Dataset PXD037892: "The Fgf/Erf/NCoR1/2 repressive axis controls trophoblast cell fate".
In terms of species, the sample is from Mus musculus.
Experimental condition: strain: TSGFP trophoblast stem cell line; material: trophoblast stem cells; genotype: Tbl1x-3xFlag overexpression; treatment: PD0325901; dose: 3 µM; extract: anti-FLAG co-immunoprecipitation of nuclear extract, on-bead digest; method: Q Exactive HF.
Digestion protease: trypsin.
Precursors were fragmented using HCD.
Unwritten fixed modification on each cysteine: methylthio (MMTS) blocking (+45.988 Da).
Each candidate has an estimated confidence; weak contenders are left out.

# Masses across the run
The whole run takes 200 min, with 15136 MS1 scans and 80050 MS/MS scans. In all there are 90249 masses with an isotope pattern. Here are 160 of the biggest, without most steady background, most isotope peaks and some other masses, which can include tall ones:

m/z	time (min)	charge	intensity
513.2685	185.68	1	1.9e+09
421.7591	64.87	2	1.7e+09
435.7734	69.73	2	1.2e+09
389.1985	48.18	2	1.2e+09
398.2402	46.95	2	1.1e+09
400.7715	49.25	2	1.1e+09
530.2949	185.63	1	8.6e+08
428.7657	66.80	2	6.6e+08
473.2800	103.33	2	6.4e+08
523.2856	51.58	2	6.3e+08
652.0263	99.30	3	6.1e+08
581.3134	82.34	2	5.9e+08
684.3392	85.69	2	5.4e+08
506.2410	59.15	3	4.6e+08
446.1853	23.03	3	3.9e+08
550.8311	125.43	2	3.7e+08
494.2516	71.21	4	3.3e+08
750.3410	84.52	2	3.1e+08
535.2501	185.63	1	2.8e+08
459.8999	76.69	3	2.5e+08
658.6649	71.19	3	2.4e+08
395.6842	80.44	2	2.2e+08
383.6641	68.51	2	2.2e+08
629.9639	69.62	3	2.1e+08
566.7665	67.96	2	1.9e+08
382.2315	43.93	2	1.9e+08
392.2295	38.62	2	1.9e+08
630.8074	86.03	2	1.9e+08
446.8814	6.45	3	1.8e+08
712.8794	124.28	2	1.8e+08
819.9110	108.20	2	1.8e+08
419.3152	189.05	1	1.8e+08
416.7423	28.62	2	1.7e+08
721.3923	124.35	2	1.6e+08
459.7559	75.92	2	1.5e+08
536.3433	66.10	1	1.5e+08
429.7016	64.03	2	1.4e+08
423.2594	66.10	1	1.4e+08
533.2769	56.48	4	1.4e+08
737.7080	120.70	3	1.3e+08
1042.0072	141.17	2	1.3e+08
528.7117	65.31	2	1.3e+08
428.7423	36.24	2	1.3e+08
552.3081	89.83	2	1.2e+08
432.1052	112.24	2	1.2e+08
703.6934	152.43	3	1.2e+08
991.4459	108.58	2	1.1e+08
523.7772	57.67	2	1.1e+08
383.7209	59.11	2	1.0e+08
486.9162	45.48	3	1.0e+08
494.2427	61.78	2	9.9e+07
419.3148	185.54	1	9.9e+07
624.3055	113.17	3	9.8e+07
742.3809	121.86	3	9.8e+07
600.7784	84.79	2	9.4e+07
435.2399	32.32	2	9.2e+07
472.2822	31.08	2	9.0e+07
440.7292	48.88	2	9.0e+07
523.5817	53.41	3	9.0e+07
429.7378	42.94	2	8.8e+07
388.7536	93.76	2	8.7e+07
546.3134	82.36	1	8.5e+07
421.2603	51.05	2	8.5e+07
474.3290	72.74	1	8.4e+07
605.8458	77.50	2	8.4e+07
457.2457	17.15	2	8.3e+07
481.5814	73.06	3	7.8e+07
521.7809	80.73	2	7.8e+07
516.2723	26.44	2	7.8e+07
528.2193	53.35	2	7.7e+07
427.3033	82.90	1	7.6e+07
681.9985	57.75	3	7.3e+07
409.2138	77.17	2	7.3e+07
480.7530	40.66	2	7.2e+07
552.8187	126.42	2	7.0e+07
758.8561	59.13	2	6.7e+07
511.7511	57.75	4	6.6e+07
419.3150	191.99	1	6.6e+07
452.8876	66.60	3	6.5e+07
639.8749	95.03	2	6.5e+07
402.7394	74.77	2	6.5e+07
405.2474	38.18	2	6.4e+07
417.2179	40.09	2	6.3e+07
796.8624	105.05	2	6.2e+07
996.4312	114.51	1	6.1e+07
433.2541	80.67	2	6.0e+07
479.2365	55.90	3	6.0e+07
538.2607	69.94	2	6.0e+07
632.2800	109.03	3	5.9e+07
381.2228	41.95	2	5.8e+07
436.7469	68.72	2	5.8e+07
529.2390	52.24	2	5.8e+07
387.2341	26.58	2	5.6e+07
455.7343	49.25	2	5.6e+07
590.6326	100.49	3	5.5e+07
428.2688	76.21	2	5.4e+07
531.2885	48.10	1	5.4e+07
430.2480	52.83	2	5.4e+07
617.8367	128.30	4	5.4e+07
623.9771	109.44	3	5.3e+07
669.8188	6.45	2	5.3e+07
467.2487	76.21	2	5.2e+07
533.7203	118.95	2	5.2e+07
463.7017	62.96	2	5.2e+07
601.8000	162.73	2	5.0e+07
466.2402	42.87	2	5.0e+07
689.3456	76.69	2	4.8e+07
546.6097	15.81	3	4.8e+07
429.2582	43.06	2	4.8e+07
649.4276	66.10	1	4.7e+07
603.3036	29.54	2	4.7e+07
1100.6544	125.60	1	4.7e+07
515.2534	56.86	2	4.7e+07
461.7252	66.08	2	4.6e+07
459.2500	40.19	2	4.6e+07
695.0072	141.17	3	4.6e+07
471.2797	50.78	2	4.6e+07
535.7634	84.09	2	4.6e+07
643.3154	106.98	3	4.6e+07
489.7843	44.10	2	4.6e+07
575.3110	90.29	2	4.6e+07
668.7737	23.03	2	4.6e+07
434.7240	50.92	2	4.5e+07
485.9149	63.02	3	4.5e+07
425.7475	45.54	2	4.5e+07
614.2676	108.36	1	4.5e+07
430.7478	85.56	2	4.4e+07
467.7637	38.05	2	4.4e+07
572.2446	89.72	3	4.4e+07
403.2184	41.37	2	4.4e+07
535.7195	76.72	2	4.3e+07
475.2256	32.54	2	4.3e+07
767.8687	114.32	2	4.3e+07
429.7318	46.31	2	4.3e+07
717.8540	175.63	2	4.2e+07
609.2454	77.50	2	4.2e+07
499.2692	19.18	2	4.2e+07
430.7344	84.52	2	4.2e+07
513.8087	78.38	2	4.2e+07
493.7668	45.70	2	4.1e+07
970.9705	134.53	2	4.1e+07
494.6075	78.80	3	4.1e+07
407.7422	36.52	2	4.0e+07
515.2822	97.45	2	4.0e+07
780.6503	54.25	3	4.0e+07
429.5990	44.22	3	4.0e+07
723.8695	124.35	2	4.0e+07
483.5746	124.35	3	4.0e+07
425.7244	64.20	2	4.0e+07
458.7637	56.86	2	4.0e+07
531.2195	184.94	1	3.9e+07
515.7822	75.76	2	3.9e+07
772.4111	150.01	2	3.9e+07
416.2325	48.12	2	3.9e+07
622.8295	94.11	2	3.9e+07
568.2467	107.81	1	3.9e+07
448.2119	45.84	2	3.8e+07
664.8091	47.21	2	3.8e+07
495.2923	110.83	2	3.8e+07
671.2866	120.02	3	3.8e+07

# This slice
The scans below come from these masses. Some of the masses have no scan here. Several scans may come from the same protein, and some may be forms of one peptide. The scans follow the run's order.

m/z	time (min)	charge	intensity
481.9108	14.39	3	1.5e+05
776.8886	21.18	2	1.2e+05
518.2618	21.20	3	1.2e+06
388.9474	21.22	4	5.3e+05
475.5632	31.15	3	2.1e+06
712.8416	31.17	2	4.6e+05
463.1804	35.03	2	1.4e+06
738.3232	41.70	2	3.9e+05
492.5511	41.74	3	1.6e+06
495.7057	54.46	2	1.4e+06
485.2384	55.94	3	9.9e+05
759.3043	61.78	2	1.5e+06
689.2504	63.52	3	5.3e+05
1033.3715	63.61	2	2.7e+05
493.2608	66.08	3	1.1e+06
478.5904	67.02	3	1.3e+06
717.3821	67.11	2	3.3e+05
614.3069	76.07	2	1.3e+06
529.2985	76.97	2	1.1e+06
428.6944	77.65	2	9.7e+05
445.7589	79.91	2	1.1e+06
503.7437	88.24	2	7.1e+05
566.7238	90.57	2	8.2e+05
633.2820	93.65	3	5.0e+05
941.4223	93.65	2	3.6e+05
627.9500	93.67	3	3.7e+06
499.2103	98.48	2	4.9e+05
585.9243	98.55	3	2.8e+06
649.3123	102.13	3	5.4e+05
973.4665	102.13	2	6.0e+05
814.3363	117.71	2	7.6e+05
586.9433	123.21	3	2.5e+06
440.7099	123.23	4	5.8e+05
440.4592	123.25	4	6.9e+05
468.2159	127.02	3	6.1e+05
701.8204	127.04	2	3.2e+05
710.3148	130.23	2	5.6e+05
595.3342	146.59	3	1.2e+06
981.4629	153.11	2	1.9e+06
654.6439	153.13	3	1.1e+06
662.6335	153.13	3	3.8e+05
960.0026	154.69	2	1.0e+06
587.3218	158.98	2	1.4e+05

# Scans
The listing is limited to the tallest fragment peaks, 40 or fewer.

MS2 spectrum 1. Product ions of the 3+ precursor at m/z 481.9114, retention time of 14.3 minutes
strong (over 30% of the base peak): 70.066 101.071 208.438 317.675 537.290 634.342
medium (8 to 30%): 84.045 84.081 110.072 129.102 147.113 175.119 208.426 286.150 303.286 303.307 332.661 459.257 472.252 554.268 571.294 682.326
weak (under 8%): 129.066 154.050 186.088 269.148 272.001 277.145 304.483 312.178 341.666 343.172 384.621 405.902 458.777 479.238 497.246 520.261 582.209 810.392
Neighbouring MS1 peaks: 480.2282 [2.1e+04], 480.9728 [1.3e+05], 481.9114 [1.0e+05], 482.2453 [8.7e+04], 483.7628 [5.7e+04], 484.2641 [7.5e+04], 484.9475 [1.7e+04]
Candidate peptides:
* ERGPGGQQPPQHR (confidence 0.99)
Ion assignments: 175.119 y1 | 312.178 y2 | 537.290 y4 | 269.148 y4^2+ | 634.342 y5 | 317.675 y5^2+ | 286.150 b2 | 343.172 b3 | 497.246 b5 | 554.268 b6 | 682.326 b7 | 341.666 b7^2+ | 810.392 b8 | 520.261 y4-NH3 | 479.238 b5-H2O | 332.661 b7-H2O^2+ | 186.088 internal GQ | 70.066 Imm-P | 84.045 Imm-E-H2O | 101.071 Imm-Q | 110.072 Imm-H

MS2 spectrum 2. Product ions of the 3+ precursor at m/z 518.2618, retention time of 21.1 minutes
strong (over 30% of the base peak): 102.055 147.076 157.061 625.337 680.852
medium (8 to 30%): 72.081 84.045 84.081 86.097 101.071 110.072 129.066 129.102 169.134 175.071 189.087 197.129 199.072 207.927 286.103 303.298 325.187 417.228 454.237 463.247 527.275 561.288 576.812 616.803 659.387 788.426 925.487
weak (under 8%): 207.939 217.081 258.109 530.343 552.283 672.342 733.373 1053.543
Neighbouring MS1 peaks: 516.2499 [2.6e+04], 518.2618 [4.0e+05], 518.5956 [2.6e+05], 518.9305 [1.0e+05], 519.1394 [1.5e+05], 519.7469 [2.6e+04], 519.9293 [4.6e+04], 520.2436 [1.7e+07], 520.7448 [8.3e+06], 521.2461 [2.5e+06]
Candidate peptides:
* SSEPVQHEENIRK (confidence 0.99)
Ion assignments: 530.343 y4 | 659.387 y5 | 788.426 y6 | 925.487 y7 | 463.247 y7^2+ | 1053.543 y8 | 527.275 y8^2+ | 576.812 y9^2+ | 625.337 y10^2+ | 417.228 y10^3+ | 733.373 y12^2+ | 175.071 b2 | 129.102 y1-H2O | 454.237 y7-H2O^2+ | 680.852 y11-H2O^2+ | 157.061 b2-H2O | 286.103 b3-H2O | 147.076 a2 | 169.134 internal PV-CO | 189.087 internal SE-CO | 197.129 internal PV | 199.072 internal SE-H2O | 217.081 internal SE | 325.187 internal PVQ | 72.081 Imm-V | 84.045 Imm-E-H2O | 84.081 Imm-K-NH3 | 86.097 Imm-L/I | 101.071 Imm-Q | 102.055 Imm-E | 110.072 Imm-H

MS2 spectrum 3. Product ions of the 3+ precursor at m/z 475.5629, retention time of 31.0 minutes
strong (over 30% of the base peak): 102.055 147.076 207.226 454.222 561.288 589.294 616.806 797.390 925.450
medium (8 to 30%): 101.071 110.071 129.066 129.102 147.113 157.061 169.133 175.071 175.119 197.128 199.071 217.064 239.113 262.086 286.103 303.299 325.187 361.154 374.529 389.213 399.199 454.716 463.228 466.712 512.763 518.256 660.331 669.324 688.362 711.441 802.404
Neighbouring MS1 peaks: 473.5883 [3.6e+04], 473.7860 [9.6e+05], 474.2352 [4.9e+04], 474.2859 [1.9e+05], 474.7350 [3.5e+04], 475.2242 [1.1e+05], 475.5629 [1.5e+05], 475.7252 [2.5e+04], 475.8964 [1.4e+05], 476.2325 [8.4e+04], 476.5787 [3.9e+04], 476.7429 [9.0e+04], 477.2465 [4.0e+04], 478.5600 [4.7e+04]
Compared with scan 2, this peptide measures about 128.10 Da lighter. The peaks in common include scan 2's b2. Shifted by that mass, divided by the ion's charge: that scan's y6 to 660.331 (y5 here), y7 to 797.390 (y6 here), y7^2+ to 399.199 (y6^2+ here), y8 to 925.450 (y7 here), y8^2+ to 463.228 (y7^2+ here).
Candidate peptides:
* SSEPVQHEENIR (confidence 0.99)
Ion assignments: 175.119 y1 | 660.331 y5 | 797.390 y6 | 399.199 y6^2+ | 925.450 y7 | 463.228 y7^2+ | 512.763 y8^2+ | 561.288 y9^2+ | 374.529 y9^3+ | 669.324 y11^2+ | 175.071 b2 | 454.222 y7-H2O^2+ | 454.716 y7-NH3^2+ | 616.806 y10-H2O^2+ | 157.061 b2-H2O | 286.103 b3-H2O | 147.076 a2 | 169.133 internal PV-CO | 197.128 internal PV | 325.187 internal PVQ | 101.071 Imm-Q | 102.055 Imm-E | 110.071 Imm-H

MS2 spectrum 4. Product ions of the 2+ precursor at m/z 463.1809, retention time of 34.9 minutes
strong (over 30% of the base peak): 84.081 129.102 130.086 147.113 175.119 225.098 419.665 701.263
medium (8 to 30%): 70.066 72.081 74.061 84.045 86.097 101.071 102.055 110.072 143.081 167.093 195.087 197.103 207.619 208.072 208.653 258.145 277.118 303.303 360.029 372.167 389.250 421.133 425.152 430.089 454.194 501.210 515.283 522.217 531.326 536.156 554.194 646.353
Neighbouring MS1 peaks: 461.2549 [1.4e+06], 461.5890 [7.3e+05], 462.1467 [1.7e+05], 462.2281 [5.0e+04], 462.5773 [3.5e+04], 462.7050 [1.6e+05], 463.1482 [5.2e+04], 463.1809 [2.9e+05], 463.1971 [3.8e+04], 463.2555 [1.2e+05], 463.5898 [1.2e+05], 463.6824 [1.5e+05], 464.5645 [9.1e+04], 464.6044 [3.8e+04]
Candidate peptides:
* SHFECEK (confidence 0.99)
Ion assignments: 147.113 y1 | 425.152 y3 | 554.194 y4 | 701.263 y5 | 419.665 y6^2+ | 225.098 b2 | 372.167 b3 | 501.210 b4 | 129.102 y1-H2O | 130.086 y1-NH3 | 258.145 y2-H2O | 197.103 a2 | 84.045 Imm-E-H2O | 84.081 Imm-K-NH3 | 102.055 Imm-E | 110.072 Imm-H

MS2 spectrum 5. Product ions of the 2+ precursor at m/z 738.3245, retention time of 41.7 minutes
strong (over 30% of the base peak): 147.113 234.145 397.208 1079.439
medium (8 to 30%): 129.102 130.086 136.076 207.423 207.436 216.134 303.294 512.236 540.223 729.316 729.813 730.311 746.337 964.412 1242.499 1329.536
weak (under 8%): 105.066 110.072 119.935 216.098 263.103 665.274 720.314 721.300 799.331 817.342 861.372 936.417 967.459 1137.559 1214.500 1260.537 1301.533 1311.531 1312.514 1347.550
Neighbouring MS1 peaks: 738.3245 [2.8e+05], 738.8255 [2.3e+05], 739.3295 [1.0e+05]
Candidate peptides:
* SQNREDSFDYSK (confidence 0.99)
Ion assignments: 147.113 y1 | 234.145 y2 | 397.208 y3 | 512.236 y4 | 746.337 y6 | 216.098 b2 | 730.311 b6 | 817.342 b7 | 964.412 b8 | 1079.439 b9 | 540.223 b9^2+ | 1242.499 b10 | 1329.536 b11 | 665.274 b11^2+ | 129.102 y1-H2O | 130.086 y1-NH3 | 216.134 y2-H2O | 799.331 b7-H2O | 1311.531 b11-H2O | 1312.514 b11-NH3 | 936.417 a8 | 1214.500 a10 | 1301.533 a11 | 729.316 precursor-H2O^2+ | 729.813 precursor-NH3^2+ | 263.103 internal FD | 136.076 Imm-Y

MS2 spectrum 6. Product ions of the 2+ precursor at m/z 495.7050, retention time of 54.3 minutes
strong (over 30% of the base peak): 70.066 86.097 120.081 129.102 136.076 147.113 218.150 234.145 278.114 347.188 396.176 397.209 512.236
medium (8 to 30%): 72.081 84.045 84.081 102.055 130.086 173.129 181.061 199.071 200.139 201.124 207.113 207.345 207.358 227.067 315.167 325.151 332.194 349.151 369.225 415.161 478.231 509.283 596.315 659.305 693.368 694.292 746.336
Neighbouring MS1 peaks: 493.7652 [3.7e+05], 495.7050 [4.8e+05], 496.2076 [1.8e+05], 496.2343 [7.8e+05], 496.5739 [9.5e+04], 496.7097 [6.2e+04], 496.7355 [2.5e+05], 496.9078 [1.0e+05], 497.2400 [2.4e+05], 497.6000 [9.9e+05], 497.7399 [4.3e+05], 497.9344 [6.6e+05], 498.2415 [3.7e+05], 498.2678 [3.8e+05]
Relative to scan 5, this peptide measures about 485.24 Da lighter. The peaks in common include scan 5's y1, y2, y3, y4 and y6.
Candidate peptides:
* EDSFDYSK (confidence 0.99)
Ion assignments: 147.113 y1 | 234.145 y2 | 397.209 y3 | 512.236 y4 | 659.305 y5 | 746.336 y6 | 129.102 y1-H2O | 130.086 y1-NH3 | 227.067 b2-H2O | 102.055 a1 | 84.045 Imm-E-H2O | 84.081 Imm-K-NH3 | 120.081 Imm-F | 136.076 Imm-Y

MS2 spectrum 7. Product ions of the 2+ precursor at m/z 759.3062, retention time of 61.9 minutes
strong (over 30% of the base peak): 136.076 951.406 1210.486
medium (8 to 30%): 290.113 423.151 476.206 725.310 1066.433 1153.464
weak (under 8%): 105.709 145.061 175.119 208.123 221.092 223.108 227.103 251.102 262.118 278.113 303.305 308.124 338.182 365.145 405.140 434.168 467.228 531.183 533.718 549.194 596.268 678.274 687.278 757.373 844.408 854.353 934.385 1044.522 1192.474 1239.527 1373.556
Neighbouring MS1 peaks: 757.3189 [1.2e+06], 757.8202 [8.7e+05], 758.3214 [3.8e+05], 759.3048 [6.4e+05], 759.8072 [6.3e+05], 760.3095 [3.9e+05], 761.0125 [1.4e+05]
Candidate peptides:
* GSYGSDPEEEEYR (confidence 0.99)
Ion assignments: 175.119 y1 | 338.182 y2 | 467.228 y3 | 596.268 y4 | 725.310 y5 | 854.353 y6 | 951.406 y7 | 476.206 y7^2+ | 1066.433 y8 | 533.718 y8^2+ | 1153.464 y9 | 1210.486 y10 | 1373.556 y11 | 687.278 y11^2+ | 145.061 b2 | 308.124 b3 | 365.145 b4 | 934.385 y7-NH3 | 1192.474 y10-H2O | 678.274 y11-H2O^2+ | 290.113 b3-H2O | 434.168 b5-H2O | 549.194 b6-H2O | 221.092 internal YG | 223.108 internal SY-CO | 227.103 internal PE | 251.102 internal SY | 423.151 internal YGSD | 136.076 Imm-Y

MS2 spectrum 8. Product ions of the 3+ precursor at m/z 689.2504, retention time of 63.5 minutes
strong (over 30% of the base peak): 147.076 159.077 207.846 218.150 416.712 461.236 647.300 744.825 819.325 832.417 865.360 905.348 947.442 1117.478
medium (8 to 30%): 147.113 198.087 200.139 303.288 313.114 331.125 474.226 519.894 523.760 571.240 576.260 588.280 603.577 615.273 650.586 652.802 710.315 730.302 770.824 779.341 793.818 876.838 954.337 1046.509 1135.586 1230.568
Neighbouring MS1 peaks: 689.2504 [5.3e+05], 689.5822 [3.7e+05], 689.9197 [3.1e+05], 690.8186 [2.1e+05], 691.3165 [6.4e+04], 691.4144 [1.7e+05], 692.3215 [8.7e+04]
Candidate peptides:
* GTGDCS(+79.97)DEEVDGKADGADAK (confidence 0.99)
Ion assignments: 147.113 y1 | 218.150 y2 | 461.236 y5 | 576.260 y6 | 647.300 y7 | 832.417 y9 | 416.712 y9^2+ | 947.442 y10 | 474.226 y10^2+ | 1046.509 y11 | 523.760 y11^2+ | 588.280 y12^2+ | 652.802 y13^2+ | 710.315 y14^2+ | 793.818 y15^2+ | 954.337 y18^2+ | 159.077 b2 | 331.125 b4 | 200.139 y2-H2O | 744.825 y15-H3PO4^2+ | 819.325 y16-H3PO4^2+ | 876.838 y17-H3PO4^2+ | 905.348 y18-H3PO4^2+ | 198.087 b3-H2O | 313.114 b4-H2O

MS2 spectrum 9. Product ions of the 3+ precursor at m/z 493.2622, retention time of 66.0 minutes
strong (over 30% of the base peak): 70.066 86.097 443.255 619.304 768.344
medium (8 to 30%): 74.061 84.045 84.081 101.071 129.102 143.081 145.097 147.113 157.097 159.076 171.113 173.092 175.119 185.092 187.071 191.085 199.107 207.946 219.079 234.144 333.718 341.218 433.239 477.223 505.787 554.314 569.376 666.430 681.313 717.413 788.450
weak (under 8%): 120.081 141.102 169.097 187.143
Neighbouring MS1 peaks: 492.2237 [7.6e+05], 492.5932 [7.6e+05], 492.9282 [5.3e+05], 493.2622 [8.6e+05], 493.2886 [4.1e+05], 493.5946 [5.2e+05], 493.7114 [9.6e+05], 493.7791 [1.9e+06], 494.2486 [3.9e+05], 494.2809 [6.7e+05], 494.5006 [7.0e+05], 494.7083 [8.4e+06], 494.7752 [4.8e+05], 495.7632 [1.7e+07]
Candidate peptides:
* DASPPPAFKPEPPK (confidence 0.90)
Ion assignments: 147.113 y1 | 74.061 y1^2+ | 341.218 y3 | 171.113 y3^2+ | 505.787 y9^2+ | 554.314 y10^2+ | 187.071 b2 | 129.102 y1-H2O | 159.076 a2 | 70.066 Imm-P | 84.045 Imm-E-H2O | 84.081 Imm-K-NH3 | 120.081 Imm-F

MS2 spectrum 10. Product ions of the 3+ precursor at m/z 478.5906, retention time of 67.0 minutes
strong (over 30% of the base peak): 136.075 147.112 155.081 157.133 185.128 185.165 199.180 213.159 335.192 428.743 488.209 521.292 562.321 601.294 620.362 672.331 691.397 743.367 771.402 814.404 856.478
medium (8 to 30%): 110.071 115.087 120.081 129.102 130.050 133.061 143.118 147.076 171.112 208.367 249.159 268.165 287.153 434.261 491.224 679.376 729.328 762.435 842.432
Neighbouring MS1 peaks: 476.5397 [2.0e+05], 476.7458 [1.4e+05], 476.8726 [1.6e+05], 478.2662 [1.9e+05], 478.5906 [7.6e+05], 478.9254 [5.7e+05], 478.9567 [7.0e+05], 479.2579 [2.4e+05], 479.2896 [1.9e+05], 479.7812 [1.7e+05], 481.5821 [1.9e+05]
Candidate peptides:
* SREDLAAAVSVSTK (confidence 0.99)
Ion assignments: 147.112 y1 | 335.192 y3 | 434.261 y4 | 521.292 y5 | 620.362 y6 | 691.397 y7 | 762.435 y8 | 488.209 b4 | 601.294 b5 | 672.331 b6 | 743.367 b7 | 814.404 b8 | 129.102 y1-H2O | 143.118 internal AV-CO | 157.133 internal LA-CO | 171.112 internal AV | 185.128 internal LA

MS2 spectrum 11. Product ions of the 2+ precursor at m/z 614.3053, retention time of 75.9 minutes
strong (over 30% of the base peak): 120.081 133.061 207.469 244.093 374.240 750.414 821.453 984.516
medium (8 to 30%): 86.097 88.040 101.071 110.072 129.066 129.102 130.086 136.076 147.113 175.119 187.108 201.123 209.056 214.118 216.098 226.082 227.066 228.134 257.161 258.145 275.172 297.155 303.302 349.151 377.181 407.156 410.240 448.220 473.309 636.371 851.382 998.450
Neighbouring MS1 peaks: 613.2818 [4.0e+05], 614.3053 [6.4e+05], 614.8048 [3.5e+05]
Candidate peptides:
* DQYANYVVQK (confidence 0.99)
Ion assignments: 147.113 y1 | 275.172 y2 | 374.240 y3 | 473.309 y4 | 636.371 y5 | 750.414 y6 | 821.453 y7 | 984.516 y8 | 244.093 b2 | 407.156 b3 | 129.102 y1-H2O | 130.086 y1-NH3 | 257.161 y2-H2O | 258.145 y2-NH3 | 226.082 b2-H2O | 227.066 b2-NH3 | 88.040 a1 | 216.098 a2 | 228.134 internal VQ | 349.151 internal YAN | 377.181 internal NYV | 448.220 internal ANYV | 101.071 Imm-Q | 136.076 Imm-Y

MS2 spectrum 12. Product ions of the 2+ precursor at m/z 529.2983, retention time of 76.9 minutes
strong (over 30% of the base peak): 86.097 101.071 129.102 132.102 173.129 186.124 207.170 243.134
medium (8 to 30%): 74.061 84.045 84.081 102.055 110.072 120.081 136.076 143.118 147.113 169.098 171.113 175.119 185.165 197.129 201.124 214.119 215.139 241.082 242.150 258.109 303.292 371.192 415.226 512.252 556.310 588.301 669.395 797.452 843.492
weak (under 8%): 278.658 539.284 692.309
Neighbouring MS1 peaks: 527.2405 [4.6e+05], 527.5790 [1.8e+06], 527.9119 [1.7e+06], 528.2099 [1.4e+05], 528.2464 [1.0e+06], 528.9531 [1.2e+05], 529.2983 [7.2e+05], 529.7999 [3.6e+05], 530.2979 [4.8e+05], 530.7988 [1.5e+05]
Candidate peptides:
* KVEAQLQEL (confidence 0.99)
Ion assignments: 132.102 y1 | 556.310 b5 | 278.658 b5^2+ | 669.395 b6 | 797.452 b7 | 243.134 y2-H2O | 371.192 y3-H2O | 539.284 b5-NH3 | 84.045 Imm-E-H2O | 84.081 Imm-K-NH3 | 86.097 Imm-L/I | 101.071 Imm-Q | 102.055 Imm-E

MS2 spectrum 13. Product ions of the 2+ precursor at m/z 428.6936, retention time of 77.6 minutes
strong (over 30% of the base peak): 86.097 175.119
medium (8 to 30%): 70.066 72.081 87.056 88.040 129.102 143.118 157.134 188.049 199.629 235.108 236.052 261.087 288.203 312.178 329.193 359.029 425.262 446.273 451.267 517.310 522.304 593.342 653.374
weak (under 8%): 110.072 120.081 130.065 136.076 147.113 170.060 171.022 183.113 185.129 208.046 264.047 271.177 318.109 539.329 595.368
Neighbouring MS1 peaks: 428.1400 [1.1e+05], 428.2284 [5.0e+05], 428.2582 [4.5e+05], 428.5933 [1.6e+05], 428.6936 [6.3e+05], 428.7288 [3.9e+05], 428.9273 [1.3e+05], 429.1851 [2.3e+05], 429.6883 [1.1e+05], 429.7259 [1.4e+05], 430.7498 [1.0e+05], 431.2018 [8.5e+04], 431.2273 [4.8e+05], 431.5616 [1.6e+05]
Candidate peptides:
* NCAAYLR (confidence 0.99)
Ion assignments: 175.119 y1 | 288.203 y2 | 451.267 y3 | 522.304 y4 | 593.342 y5 | 264.047 b2 | 271.177 y2-NH3 | 87.056 a1 | 236.052 a2 | 235.108 internal AY | 86.097 Imm-L/I | 136.076 Imm-Y
Probable co-eluting peptide: RATPINLASAIR/3 at m/z 428.26, with 329.193 b3 | 446.273 y4 | 517.310 y5 | 539.329 b5 | 653.374 b6

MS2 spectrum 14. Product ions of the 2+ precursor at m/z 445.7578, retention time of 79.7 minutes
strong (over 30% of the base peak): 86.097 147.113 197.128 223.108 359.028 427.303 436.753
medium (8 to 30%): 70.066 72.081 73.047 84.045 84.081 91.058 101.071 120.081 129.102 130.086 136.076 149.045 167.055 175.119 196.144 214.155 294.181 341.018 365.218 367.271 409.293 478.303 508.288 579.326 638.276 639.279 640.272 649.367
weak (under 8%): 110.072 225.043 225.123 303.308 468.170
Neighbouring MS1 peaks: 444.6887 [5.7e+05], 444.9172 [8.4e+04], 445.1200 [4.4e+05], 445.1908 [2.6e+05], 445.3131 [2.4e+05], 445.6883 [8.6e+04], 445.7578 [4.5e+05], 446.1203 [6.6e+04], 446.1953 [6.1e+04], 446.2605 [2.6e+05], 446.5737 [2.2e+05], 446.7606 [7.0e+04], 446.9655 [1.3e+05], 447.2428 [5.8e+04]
Candidate peptides:
* QLGNIAFK (confidence 0.99)
Ion assignments: 147.113 y1 | 294.181 y2 | 365.218 y3 | 478.303 y4 | 649.367 y6 | 129.102 y1-H2O | 130.086 y1-NH3 | 225.123 b2-NH3 | 508.288 b5-H2O | 579.326 b6-H2O | 101.071 a1 | 214.155 a2 | 436.753 precursor-H2O^2+ | 84.045 Imm-Q-NH3 | 84.081 Imm-K-NH3 | 86.097 Imm-L/I | 120.081 Imm-F

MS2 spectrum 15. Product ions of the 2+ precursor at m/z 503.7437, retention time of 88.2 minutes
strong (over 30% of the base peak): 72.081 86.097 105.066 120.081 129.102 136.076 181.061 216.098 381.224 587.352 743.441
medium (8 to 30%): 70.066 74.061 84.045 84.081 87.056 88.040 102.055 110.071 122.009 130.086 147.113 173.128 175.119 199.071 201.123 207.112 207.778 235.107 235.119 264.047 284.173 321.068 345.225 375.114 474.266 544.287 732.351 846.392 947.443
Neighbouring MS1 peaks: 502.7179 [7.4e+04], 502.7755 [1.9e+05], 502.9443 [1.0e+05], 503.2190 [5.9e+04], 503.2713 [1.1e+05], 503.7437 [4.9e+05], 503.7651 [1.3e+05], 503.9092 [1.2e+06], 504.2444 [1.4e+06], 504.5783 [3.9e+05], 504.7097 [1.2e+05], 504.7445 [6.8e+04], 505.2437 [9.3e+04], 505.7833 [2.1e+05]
Candidate peptides:
* CNGVLEGIR (confidence 0.99)
Ion assignments: 175.119 y1 | 345.225 y3 | 474.266 y4 | 587.352 y5 | 743.441 y7 | 264.047 b2 | 321.068 b3 | 122.009 a1 | 72.081 Imm-V | 84.045 Imm-E-H2O | 86.097 Imm-L/I | 87.056 Imm-N | 102.055 Imm-E
Probable co-eluting peptide: SQFSLTNGMYPHK/3 at m/z 503.91, with 147.113 y1 | 216.098 b2 | 284.173 y2 | 381.224 y3 | 544.287 y4 | 732.351 y6 | 846.392 y7 | 947.443 y8

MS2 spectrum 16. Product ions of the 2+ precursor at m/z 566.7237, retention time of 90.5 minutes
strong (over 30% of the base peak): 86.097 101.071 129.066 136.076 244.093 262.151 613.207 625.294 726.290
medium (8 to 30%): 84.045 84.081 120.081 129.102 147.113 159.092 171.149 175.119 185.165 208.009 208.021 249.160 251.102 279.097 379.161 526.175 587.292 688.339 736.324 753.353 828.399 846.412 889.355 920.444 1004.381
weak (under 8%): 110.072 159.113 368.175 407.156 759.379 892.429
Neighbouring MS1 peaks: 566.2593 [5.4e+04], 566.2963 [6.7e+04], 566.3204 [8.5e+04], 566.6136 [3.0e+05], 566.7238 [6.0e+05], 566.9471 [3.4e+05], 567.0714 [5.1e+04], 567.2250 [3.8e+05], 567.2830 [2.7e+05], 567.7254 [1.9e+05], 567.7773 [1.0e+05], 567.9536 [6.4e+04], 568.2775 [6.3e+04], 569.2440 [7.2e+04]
Candidate peptides:
* GADYLSCDSR (confidence 0.99)
Ion assignments: 175.119 y1 | 262.151 y2 | 526.175 y4 | 613.207 y5 | 726.290 y6 | 889.355 y7 | 1004.381 y8 | 129.066 b2 | 244.093 b3 | 407.156 b4 | 101.071 a2 | 379.161 a4 | 251.102 internal DY-CO | 279.097 internal DY | 86.097 Imm-L/I | 136.076 Imm-Y

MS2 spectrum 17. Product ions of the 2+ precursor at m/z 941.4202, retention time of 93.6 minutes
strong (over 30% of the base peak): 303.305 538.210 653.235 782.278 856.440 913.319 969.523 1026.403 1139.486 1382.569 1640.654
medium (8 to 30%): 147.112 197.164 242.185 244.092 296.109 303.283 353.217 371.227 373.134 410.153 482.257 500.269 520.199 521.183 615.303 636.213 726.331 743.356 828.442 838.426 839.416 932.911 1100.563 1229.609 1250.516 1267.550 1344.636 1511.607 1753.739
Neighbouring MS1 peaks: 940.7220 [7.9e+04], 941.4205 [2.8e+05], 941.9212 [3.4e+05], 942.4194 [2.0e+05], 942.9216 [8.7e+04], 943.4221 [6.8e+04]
Candidate peptides:
* KLEEDQIIMEDQNCK (confidence 0.99)
Ion assignments: 147.112 y1 | 296.109 y2 | 410.153 y3 | 538.210 y4 | 653.235 y5 | 782.278 y6 | 913.319 y7 | 1026.403 y8 | 1139.486 y9 | 1267.550 y10 | 1382.569 y11 | 1511.607 y12 | 1640.654 y13 | 1753.739 y14 | 242.185 b2 | 371.227 b3 | 500.269 b4 | 615.303 b5 | 743.356 b6 | 856.440 b7 | 969.523 b8 | 1100.563 b9 | 1229.609 b10 | 1344.636 b11 | 520.199 y4-H2O | 521.183 y4-NH3 | 636.213 y5-NH3 | 1250.516 y10-NH3 | 353.217 b3-H2O | 482.257 b4-H2O | 726.331 b6-NH3 | 838.426 b7-H2O | 839.416 b7-NH3 | 828.442 a7 | 932.911 precursor-NH3^2+ | 244.092 internal DQ | 373.134 internal EDQ

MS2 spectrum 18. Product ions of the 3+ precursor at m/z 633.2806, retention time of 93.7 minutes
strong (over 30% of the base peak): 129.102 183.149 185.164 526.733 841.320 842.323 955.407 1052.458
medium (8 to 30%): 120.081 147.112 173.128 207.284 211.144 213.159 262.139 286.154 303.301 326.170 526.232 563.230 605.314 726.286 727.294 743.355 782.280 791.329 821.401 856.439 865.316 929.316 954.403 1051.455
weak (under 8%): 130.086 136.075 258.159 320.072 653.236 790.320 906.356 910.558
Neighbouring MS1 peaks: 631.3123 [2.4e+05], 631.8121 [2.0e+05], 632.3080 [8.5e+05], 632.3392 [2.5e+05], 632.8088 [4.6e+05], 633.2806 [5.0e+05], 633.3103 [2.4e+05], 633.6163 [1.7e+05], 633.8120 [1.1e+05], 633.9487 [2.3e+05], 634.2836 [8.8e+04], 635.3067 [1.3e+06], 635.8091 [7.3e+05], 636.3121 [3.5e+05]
Relative to scan 17, this peptide measures about 15.99 Da heavier. Shared peaks include that scan's b6, b7, y1, y5 and y6. Moved by the same mass: that scan's y7 to 929.316.
Candidate peptides:
* KLEEDQIIM(+15.99)EDQNCK (confidence 0.90)
Ion assignments: 147.112 y1 | 653.236 y5 | 782.280 y6 | 929.316 y7 | 743.355 b6 | 856.439 b7 | 129.102 y1-H2O | 130.086 y1-NH3 | 865.316 y7-CH4SO
Probable co-eluting peptide: LVPLDYGEDDK/2 at m/z 632.31, with 213.159 b2 | 262.139 y2 | 563.230 y5 | 841.320 y7 | 954.403 y8 | 1051.455 y9

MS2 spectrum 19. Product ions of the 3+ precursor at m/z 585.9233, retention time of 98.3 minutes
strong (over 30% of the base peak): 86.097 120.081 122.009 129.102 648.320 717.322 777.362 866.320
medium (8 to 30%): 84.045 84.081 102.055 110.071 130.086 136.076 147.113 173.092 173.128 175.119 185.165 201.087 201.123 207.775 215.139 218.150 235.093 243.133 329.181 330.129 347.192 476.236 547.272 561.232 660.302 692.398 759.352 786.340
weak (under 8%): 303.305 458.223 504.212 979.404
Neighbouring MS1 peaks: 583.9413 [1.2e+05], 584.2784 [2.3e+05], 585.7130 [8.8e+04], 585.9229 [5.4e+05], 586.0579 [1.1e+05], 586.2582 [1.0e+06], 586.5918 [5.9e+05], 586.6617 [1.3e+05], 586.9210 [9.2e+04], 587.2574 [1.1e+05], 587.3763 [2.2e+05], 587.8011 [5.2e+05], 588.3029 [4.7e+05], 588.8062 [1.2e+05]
Candidate peptides:
* KMEDGVGCLETAEEAK (confidence 0.99)
Ion assignments: 147.113 y1 | 218.150 y2 | 347.192 y3 | 476.236 y4 | 547.272 y5 | 648.320 y6 | 777.362 y7 | 504.212 b4 | 561.232 b5 | 660.302 b6 | 717.322 b7 | 866.320 b8 | 979.404 b9 | 129.102 y1-H2O | 130.086 y1-NH3 | 201.123 y2-NH3 | 329.181 y3-H2O | 458.223 y4-H2O | 759.352 y7-H2O | 173.092 internal TA | 201.087 internal AE | 215.139 internal LE-CO | 243.133 internal LE | 330.129 internal AEE | 84.045 Imm-E-H2O | 84.081 Imm-K-NH3 | 86.097 Imm-L/I | 102.055 Imm-E

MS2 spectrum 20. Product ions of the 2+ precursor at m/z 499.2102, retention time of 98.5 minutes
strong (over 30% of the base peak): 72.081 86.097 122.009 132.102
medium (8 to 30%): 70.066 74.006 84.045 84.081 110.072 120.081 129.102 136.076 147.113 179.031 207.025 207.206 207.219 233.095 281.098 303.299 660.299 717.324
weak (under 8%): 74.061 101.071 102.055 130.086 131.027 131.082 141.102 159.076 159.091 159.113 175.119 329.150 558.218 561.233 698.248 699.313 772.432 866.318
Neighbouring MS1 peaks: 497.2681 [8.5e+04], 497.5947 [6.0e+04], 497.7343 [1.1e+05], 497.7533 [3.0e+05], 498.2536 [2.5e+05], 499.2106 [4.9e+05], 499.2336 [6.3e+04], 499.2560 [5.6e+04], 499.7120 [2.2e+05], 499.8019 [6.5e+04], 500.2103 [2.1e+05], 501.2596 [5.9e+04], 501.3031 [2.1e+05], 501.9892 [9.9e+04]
Relative to scan 19, this peptide measures about 758.34 Da lighter. The peaks in common include scan 19's b5, b6, b7 and b8.
Candidate peptides:
* KMEDGVGCL (confidence 0.98)
Ion assignments: 132.102 y1 | 281.098 y2 | 561.233 b5 | 660.299 b6 | 717.324 b7 | 866.318 b8 | 699.313 b7-H2O | 179.031 internal GC-CO | 207.025 internal GC | 72.081 Imm-V | 84.045 Imm-E-H2O | 84.081 Imm-K-NH3 | 86.097 Imm-L/I | 102.055 Imm-E

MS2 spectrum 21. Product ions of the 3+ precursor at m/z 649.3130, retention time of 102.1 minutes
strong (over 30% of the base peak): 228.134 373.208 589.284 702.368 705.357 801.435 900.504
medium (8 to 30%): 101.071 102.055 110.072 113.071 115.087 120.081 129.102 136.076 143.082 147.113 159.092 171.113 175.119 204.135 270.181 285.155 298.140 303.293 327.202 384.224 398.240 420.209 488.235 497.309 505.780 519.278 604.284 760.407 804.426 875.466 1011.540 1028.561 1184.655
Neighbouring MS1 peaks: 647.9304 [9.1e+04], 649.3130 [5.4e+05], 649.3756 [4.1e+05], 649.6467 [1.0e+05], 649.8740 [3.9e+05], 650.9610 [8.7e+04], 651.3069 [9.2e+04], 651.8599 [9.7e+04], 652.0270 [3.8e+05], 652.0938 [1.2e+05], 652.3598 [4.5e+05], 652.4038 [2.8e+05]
Candidate peptides:
* DSIQQQQNEAVWVSEGK (confidence 0.90)
Ion assignments: 147.113 y1 | 204.135 y2 | 420.209 y4 | 519.278 y5 | 705.357 y6 | 804.426 y7 | 875.466 y8 | 129.102 y1-H2O | 298.140 b3-H2O | 101.071 Imm-Q | 102.055 Imm-E | 159.092 Imm-W
Probable co-eluting peptide: LGVQVVITDPEK/2 at m/z 649.37, with 171.113 b2 | 270.181 b3 | 373.208 y3 | 398.240 b4 | 488.235 y4 | 497.309 b5 | 589.284 y5 | 702.368 y6 | 801.435 y7 | 900.504 y8 | 1028.561 y9 | 1184.655 y11

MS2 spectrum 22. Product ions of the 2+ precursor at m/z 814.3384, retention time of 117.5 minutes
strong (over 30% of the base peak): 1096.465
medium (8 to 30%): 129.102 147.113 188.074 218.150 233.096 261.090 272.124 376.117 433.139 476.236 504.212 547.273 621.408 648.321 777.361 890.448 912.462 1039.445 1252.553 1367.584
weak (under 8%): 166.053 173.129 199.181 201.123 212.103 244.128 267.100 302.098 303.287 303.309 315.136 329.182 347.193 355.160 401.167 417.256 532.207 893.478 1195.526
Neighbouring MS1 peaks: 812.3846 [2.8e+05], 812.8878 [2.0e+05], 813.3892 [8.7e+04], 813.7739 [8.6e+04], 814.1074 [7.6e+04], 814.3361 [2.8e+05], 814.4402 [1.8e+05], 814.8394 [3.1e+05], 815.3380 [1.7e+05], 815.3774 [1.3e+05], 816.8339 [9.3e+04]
Relative to scan 19, the neutral mass is about 128.09 Da lighter. Recurring here: scan 19's y1, y2, y3, y4, y5, y6 and y7. Moved by the same mass: scan 19's b4 to 376.117 (b3 here), b5 to 433.139 (b4 here), b6 to 532.207 (b5 here).
Candidate peptides:
* MEDGVGCLETAEEAK (confidence 0.99)
Ion assignments: 147.113 y1 | 218.150 y2 | 347.193 y3 | 476.236 y4 | 547.273 y5 | 648.321 y6 | 777.361 y7 | 890.448 y8 | 1039.445 y9 | 1096.465 y10 | 1195.526 y11 | 1252.553 y12 | 1367.584 y13 | 261.090 b2 | 376.117 b3 | 433.139 b4 | 532.207 b5 | 129.102 y1-H2O | 201.123 y2-NH3 | 329.182 y3-H2O | 233.096 a2 | 504.212 a5 | 272.124 internal DGV | 302.098 internal EDG | 401.167 internal EDGV

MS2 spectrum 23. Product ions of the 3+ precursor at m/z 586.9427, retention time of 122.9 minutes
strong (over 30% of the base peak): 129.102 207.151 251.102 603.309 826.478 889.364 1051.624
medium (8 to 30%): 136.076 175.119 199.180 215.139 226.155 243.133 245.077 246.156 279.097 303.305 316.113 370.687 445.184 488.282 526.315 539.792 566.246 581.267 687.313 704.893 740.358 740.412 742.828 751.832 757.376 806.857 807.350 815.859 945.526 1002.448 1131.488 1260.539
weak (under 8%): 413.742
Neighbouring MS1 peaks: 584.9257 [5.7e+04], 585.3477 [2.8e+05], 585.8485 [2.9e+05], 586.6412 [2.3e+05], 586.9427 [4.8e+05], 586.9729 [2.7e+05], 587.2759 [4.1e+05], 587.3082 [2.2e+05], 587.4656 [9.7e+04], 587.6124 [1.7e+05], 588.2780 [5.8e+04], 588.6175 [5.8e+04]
Candidate peptides:
* KQELEEICHDLEAR (confidence 0.99)
Ion assignments: 175.119 y1 | 246.156 y2 | 488.282 y4 | 603.309 y5 | 370.687 y6^2+ | 889.364 y7 | 445.184 y7^2+ | 1002.448 y8 | 1131.488 y9 | 566.246 y9^2+ | 1260.539 y10 | 687.313 y11^2+ | 751.832 y12^2+ | 815.859 y13^2+ | 757.376 b6 | 742.828 y12-H2O^2+ | 806.857 y13-H2O^2+ | 807.350 y13-NH3^2+ | 581.267 precursor-NH3^3+

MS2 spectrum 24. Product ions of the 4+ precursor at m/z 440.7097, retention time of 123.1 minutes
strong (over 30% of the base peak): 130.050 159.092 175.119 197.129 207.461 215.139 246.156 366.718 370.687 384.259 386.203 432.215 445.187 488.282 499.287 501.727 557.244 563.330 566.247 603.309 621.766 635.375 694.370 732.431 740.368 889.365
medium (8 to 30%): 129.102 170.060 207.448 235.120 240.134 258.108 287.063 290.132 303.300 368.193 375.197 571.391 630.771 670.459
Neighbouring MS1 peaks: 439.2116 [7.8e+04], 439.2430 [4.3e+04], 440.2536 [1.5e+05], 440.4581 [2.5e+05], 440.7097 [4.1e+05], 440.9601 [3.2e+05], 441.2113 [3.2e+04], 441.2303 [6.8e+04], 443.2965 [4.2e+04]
Candidate peptides:
* KQELEEICHDLEAR at M+1 (confidence 0.99)
Ion assignments: 175.119 y1 | 246.156 y2 | 375.197 y3 | 488.282 y4 | 603.309 y5 | 740.368 y6 | 370.687 y6^2+ | 889.365 y7 | 445.187 y7^2+ | 501.727 y8^2+ | 566.247 y9^2+ | 630.771 y10^2+ | 386.203 b3 | 499.287 b4 | 557.244 y9-H2O^2+ | 621.766 y10-H2O^2+ | 240.134 b2-NH3 | 368.193 b3-H2O | 258.108 internal QE | 287.063 internal CH

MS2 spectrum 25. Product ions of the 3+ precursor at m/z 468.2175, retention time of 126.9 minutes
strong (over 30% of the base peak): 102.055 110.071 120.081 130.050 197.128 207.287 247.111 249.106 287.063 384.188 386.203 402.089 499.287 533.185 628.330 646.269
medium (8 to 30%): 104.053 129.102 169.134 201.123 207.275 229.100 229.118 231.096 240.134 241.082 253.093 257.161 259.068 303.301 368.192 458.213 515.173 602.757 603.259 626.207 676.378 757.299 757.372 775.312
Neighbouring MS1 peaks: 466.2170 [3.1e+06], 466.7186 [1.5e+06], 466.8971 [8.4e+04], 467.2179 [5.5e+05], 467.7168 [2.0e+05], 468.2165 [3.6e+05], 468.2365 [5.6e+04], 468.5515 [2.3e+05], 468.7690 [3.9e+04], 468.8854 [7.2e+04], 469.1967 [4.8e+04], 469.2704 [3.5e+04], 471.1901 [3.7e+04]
Compared with scan 23, the neutral mass is about 356.18 Da lighter. The peaks in common include scan 23's b6. Moved by the same mass: scan 23's y7 to 533.185 (y4 here), y8 to 646.269 (y5 here), y9 to 775.312 (y6 here).
Candidate peptides:
* KQELEEICHDL (confidence 0.99)
Ion assignments: 384.188 y3 | 533.185 y4 | 646.269 y5 | 775.312 y6 | 257.161 b2 | 386.203 b3 | 499.287 b4 | 628.330 b5 | 757.372 b6 | 229.118 y2-H2O | 515.173 y4-H2O | 757.299 y6-H2O | 240.134 b2-NH3 | 120.081 b2-H2O^2+ | 368.192 b3-H2O | 253.093 internal HD | 259.068 internal CH-CO | 287.063 internal CH | 402.089 internal CHD | 102.055 Imm-E | 110.071 Imm-H

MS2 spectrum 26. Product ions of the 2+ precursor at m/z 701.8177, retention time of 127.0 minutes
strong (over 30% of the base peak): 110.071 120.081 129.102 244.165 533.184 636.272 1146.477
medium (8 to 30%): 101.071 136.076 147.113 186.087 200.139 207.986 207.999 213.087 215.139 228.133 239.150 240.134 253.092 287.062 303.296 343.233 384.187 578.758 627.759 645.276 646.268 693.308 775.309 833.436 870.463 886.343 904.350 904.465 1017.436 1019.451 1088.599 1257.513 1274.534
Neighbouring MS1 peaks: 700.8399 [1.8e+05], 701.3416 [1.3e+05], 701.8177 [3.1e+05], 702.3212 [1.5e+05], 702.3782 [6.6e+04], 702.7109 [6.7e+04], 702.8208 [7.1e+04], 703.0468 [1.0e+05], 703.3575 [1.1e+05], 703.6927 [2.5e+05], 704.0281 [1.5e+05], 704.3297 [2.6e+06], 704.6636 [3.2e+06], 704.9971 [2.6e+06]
The same neutral mass as scan 25, in a different charge state and at about the same time. The peaks in common include scan 25's y3, y4, y5 and y6.
Candidate peptides:
* KQELEEICHDL (confidence 0.99)
Ion assignments: 384.187 y3 | 533.184 y4 | 646.268 y5 | 775.309 y6 | 904.350 y7 | 1017.436 y8 | 1146.477 y9 | 1274.534 y10 | 870.463 b7 | 1019.451 b8 | 578.758 b9^2+ | 636.272 b10^2+ | 886.343 y7-H2O | 1257.513 y10-NH3 | 239.150 b2-H2O | 240.134 b2-NH3 | 627.759 b10-NH3^2+ | 693.308 precursor-NH3^2+ | 253.092 internal HD | 287.062 internal CH | 101.071 Imm-Q | 110.071 Imm-H

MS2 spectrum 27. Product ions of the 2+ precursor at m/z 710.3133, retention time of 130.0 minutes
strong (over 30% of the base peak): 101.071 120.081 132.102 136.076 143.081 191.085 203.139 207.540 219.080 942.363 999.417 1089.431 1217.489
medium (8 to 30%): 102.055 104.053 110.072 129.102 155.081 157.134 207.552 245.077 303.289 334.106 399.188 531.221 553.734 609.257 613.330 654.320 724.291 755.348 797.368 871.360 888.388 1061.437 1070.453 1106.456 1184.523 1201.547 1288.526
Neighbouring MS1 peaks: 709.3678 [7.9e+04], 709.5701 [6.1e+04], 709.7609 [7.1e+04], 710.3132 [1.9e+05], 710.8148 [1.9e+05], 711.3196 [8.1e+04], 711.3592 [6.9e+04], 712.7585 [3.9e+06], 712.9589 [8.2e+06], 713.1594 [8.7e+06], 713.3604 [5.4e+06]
Candidate peptides:
* SMDELNHDFQAL (confidence 0.99)
Ion assignments: 132.102 y1 | 203.139 y2 | 1201.547 y10 | 219.080 b2 | 334.106 b3 | 942.363 b8 | 1089.431 b9 | 1217.489 b10 | 1288.526 b11 | 1184.523 y10-NH3 | 191.085 a2 | 1061.437 a9 | 245.077 internal DE | 101.071 Imm-Q | 102.055 Imm-E | 104.053 Imm-M | 110.072 Imm-H | 120.081 Imm-F

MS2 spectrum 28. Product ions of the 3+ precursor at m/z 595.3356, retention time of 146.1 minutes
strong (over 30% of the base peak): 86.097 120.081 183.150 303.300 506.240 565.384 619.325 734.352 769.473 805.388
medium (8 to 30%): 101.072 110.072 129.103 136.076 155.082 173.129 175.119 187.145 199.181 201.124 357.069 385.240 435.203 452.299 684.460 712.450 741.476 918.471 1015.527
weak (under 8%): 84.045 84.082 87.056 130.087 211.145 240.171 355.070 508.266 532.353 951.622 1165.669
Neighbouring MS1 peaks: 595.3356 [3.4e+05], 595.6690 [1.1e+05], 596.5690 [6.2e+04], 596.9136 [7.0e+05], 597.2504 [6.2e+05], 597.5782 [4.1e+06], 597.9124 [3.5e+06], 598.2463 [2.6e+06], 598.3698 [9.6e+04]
Candidate peptides:
* RPVVLFGPIADIAMER (confidence 0.99)
Ion assignments: 175.119 y1 | 435.203 y3 | 506.240 y4 | 619.325 y5 | 734.352 y6 | 805.388 y7 | 918.471 y8 | 1015.527 y9 | 508.266 y9^2+ | 452.299 b4 | 565.384 b5 | 712.450 b6 | 769.473 b7 | 385.240 b7^2+ | 1165.669 b11 | 684.460 a6 | 741.476 a7 | 155.082 internal GP | 183.150 internal PI-CO | 211.145 internal PI | 84.045 Imm-E-H2O | 86.097 Imm-L/I | 120.081 Imm-F

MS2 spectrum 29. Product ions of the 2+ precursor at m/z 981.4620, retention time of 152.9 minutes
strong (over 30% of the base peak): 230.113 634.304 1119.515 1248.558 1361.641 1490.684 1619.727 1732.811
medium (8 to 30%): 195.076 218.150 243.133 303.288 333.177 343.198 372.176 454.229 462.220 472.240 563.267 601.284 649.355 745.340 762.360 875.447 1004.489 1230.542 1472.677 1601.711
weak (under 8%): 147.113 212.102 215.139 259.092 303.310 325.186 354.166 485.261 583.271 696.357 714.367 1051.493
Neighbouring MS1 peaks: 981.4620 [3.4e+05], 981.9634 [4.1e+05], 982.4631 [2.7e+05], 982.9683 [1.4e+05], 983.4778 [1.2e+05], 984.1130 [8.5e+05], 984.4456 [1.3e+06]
Candidate peptides:
* TQLEELEDELQATEDAK (confidence 0.99)
Ion assignments: 147.113 y1 | 218.150 y2 | 333.177 y3 | 462.220 y4 | 563.267 y5 | 634.304 y6 | 762.360 y7 | 875.447 y8 | 1004.489 y9 | 1119.515 y10 | 1248.558 y11 | 1361.641 y12 | 1490.684 y13 | 1619.727 y14 | 1732.811 y15 | 230.113 b2 | 343.198 b3 | 472.240 b4 | 601.284 b5 | 714.367 b6 | 745.340 y7-NH3 | 1230.542 y11-H2O | 1472.677 y13-H2O | 1601.711 y14-H2O | 212.102 b2-H2O | 325.186 b3-H2O | 454.229 b4-H2O | 583.271 b5-H2O | 696.357 b6-H2O | 215.139 internal LE-CO | 243.133 internal LE | 259.092 internal EE | 354.166 internal LEE-H2O | 372.176 internal LEE | 485.261 internal LEEL

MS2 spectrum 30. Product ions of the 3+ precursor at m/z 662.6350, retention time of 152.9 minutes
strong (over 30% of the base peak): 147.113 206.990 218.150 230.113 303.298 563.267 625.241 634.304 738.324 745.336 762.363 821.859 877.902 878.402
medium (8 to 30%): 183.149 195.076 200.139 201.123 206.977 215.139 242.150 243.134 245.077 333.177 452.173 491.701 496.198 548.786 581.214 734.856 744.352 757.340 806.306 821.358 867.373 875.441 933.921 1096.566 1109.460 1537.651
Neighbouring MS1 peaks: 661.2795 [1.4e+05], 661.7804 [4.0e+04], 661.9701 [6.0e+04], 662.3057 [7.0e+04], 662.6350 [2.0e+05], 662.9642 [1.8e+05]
Compared with scan 29, this peptide measures about 23.97 Da heavier. Shared peaks include scan 29's b2, y1, y2, y3, y5, y6, y7 and y8. Moved by the same mass: that scan's b6 to 738.324.
Candidate peptides:
* TQLEELEDELQATEDAK and an aluminium ion in place of three protons (+23.958 Da), position not fixed by the fragments (confidence 0.90)
Ion assignments: 147.113 y1 | 218.150 y2 | 333.177 y3 | 563.267 y5 | 634.304 y6 | 762.363 y7 | 875.441 y8 | 230.113 b2 | 496.198 b4 | 625.241 b5 | 738.324 b6 | 867.373 b7 | 200.139 y2-H2O | 201.123 y2-NH3 | 744.352 y7-H2O | 745.336 y7-NH3 | 933.921 y16-H2O^2+ | 215.139 internal EL-CO | 242.150 internal QL | 243.134 internal EL | 245.077 internal ED

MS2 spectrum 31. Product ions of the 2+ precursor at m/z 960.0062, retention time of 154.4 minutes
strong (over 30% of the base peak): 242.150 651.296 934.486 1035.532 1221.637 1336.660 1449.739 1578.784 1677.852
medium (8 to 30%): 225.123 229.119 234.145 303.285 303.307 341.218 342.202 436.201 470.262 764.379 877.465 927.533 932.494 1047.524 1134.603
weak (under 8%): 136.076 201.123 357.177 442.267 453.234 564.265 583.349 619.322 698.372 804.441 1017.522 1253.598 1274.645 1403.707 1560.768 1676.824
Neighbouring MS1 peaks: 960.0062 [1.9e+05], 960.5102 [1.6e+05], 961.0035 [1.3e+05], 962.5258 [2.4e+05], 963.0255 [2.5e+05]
Candidate peptides:
* LQVELDSVTGLLSQSDSK (confidence 0.99)
Ion assignments: 234.145 y2 | 436.201 y4 | 564.265 y5 | 651.296 y6 | 764.379 y7 | 877.465 y8 | 934.486 y9 | 1035.532 y10 | 1134.603 y11 | 1221.637 y12 | 1336.660 y13 | 1449.739 y14 | 1578.784 y15 | 1677.852 y16 | 242.150 b2 | 341.218 b3 | 470.262 b4 | 583.349 b5 | 698.372 b6 | 1017.522 y10-H2O | 1560.768 y15-H2O | 225.123 b2-NH3 | 453.234 b4-NH3 | 442.267 a4 | 201.123 internal VT | 229.119 internal VE | 342.202 internal VEL | 357.177 internal QVE

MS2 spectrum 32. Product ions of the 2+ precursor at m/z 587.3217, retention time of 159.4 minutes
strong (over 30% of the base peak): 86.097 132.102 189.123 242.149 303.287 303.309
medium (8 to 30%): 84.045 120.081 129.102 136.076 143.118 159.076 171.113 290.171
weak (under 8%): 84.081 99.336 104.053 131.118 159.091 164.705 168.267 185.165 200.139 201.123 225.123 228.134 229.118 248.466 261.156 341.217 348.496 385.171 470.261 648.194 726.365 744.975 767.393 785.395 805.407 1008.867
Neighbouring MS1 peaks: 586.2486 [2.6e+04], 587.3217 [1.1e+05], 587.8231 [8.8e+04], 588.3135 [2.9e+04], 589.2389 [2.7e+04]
Relative to scan 31, the neutral mass is about 745.37 Da lighter. The peaks in common include that scan's b2, b3 and b4. Shifted by that mass: scan 31's y9 to 189.123 (y2 here), y10 to 290.171 (y3 here).
Candidate peptides:
* LQVELDSVTGL (confidence 0.99)
Ion assignments: 132.102 y1 | 189.123 y2 | 290.171 y3 | 242.149 b2 | 341.217 b3 | 470.261 b4 | 785.395 b7 | 171.113 y2-H2O | 225.123 b2-NH3 | 767.393 b7-H2O | 159.076 internal TG | 200.139 internal QV-CO | 201.123 internal VT | 228.134 internal QV | 229.118 internal VE | 84.045 Imm-E-H2O | 86.097 Imm-L/I

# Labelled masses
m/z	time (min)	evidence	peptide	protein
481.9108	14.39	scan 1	ERGPGGQQPPQHR	Ppp1r9b
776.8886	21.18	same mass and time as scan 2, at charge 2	SSEPVQHEENIRK	Tjp2
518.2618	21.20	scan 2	SSEPVQHEENIRK	Tjp2
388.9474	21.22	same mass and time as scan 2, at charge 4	SSEPVQHEENIRK	Tjp2
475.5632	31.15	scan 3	SSEPVQHEENIR	Tjp2
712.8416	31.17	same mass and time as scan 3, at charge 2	SSEPVQHEENIR	Tjp2
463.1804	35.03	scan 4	SHFECEK	Tjp2
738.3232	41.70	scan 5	SQNREDSFDYSK	Tjp2
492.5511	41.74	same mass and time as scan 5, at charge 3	SQNREDSFDYSK	Tjp2
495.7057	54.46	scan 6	EDSFDYSK	Tjp2
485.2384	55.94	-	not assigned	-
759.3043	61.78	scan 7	GSYGSDPEEEEYR	Tjp2
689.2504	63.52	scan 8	GTGDCS(+79.97)DEEVDGKADGADAK	Myh9
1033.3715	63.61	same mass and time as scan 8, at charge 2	GTGDCS(+79.97)DEEVDGKADGADAK	Myh9
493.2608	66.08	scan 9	DASPPPAFKPEPPK	Tjp2
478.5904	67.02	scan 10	SREDLAAAVSVSTK	Tjp2
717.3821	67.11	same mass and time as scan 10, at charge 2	SREDLAAAVSVSTK	Tjp2
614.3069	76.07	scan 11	DQYANYVVQK	Pum1 (or a close relative)
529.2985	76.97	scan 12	KVEAQLQEL	Myh9
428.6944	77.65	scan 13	NCAAYLR	Myh9
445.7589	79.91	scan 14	QLGNIAFK	Myh9
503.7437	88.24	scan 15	CNGVLEGIR	Myh9 (or a close relative)
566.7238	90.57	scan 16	GADYLSCDSR	Tjp2
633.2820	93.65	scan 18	KLEEDQIIM(+15.99)EDQNCK	Myh9
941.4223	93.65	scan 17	KLEEDQIIMEDQNCK	Myh9
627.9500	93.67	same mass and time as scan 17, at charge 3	KLEEDQIIMEDQNCK	Myh9
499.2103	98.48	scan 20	KMEDGVGCL	Myh9
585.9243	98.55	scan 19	KMEDGVGCLETAEEAK	Myh9
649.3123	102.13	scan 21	DSIQQQQNEAVWVSEGK	Tjp2
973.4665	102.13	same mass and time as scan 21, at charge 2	DSIQQQQNEAVWVSEGK	Tjp2
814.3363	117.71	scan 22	MEDGVGCLETAEEAK	Myh9
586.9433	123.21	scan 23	KQELEEICHDLEAR	Myh9
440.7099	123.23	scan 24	KQELEEICHDLEAR at M+1	Myh9
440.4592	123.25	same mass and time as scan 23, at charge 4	KQELEEICHDLEAR	Myh9
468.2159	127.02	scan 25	KQELEEICHDL	Myh9
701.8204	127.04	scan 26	KQELEEICHDL	Myh9
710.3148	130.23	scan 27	SMDELNHDFQAL	Pum1
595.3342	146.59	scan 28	RPVVLFGPIADIAMER	Tjp2
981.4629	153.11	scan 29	TQLEELEDELQATEDAK	Myh9 (or a close relative)
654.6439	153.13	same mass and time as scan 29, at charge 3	TQLEELEDELQATEDAK	Myh9 (or a close relative)
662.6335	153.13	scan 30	TQLEELEDELQATEDAK + an aluminium ion in place of three protons (+23.958 Da) (site open)	Myh9 (or a close relative)
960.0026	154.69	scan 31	LQVELDSVTGLLSQSDSK	Myh9
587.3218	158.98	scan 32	LQVELDSVTGL	Myh9

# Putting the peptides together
- Scans 2, 3, 4, 5, 6, 7, 9, 10, 16, 21 and 28: 11 peptides of Tight junction protein 2 (Tjp2, Q9Z0U1). These scans cover residues 591-597, 684-697, 713-728, 855-871, 890-899, 934-946, 966-979, 982-993 and 1132-1144 of its 1167 residues.
- Scans 8, 12, 13, 14, 15, 17, 18, 19, 20, 22, 23, 24, 25, 26, 29, 30, 31 and 32: 14 peptides of Myosin-9 (Myh9, Q8VDD5). These scans cover residues 348-355, 694-702, 815-821, 910-923, 975-989, 1249-1257, 1278-1295, 1372-1387, 1539-1555 and 1938-1957 of its 1960 residues. 2 of the peptides could also come from a close relative.
- Scans 11 and 27: 2 peptides of Pumilio homolog 1 (Pum1, Q80U78). These scans cover residues 124-135 and 1121-1130 of its 1189 residues. 1 of the peptides could also come from a close relative.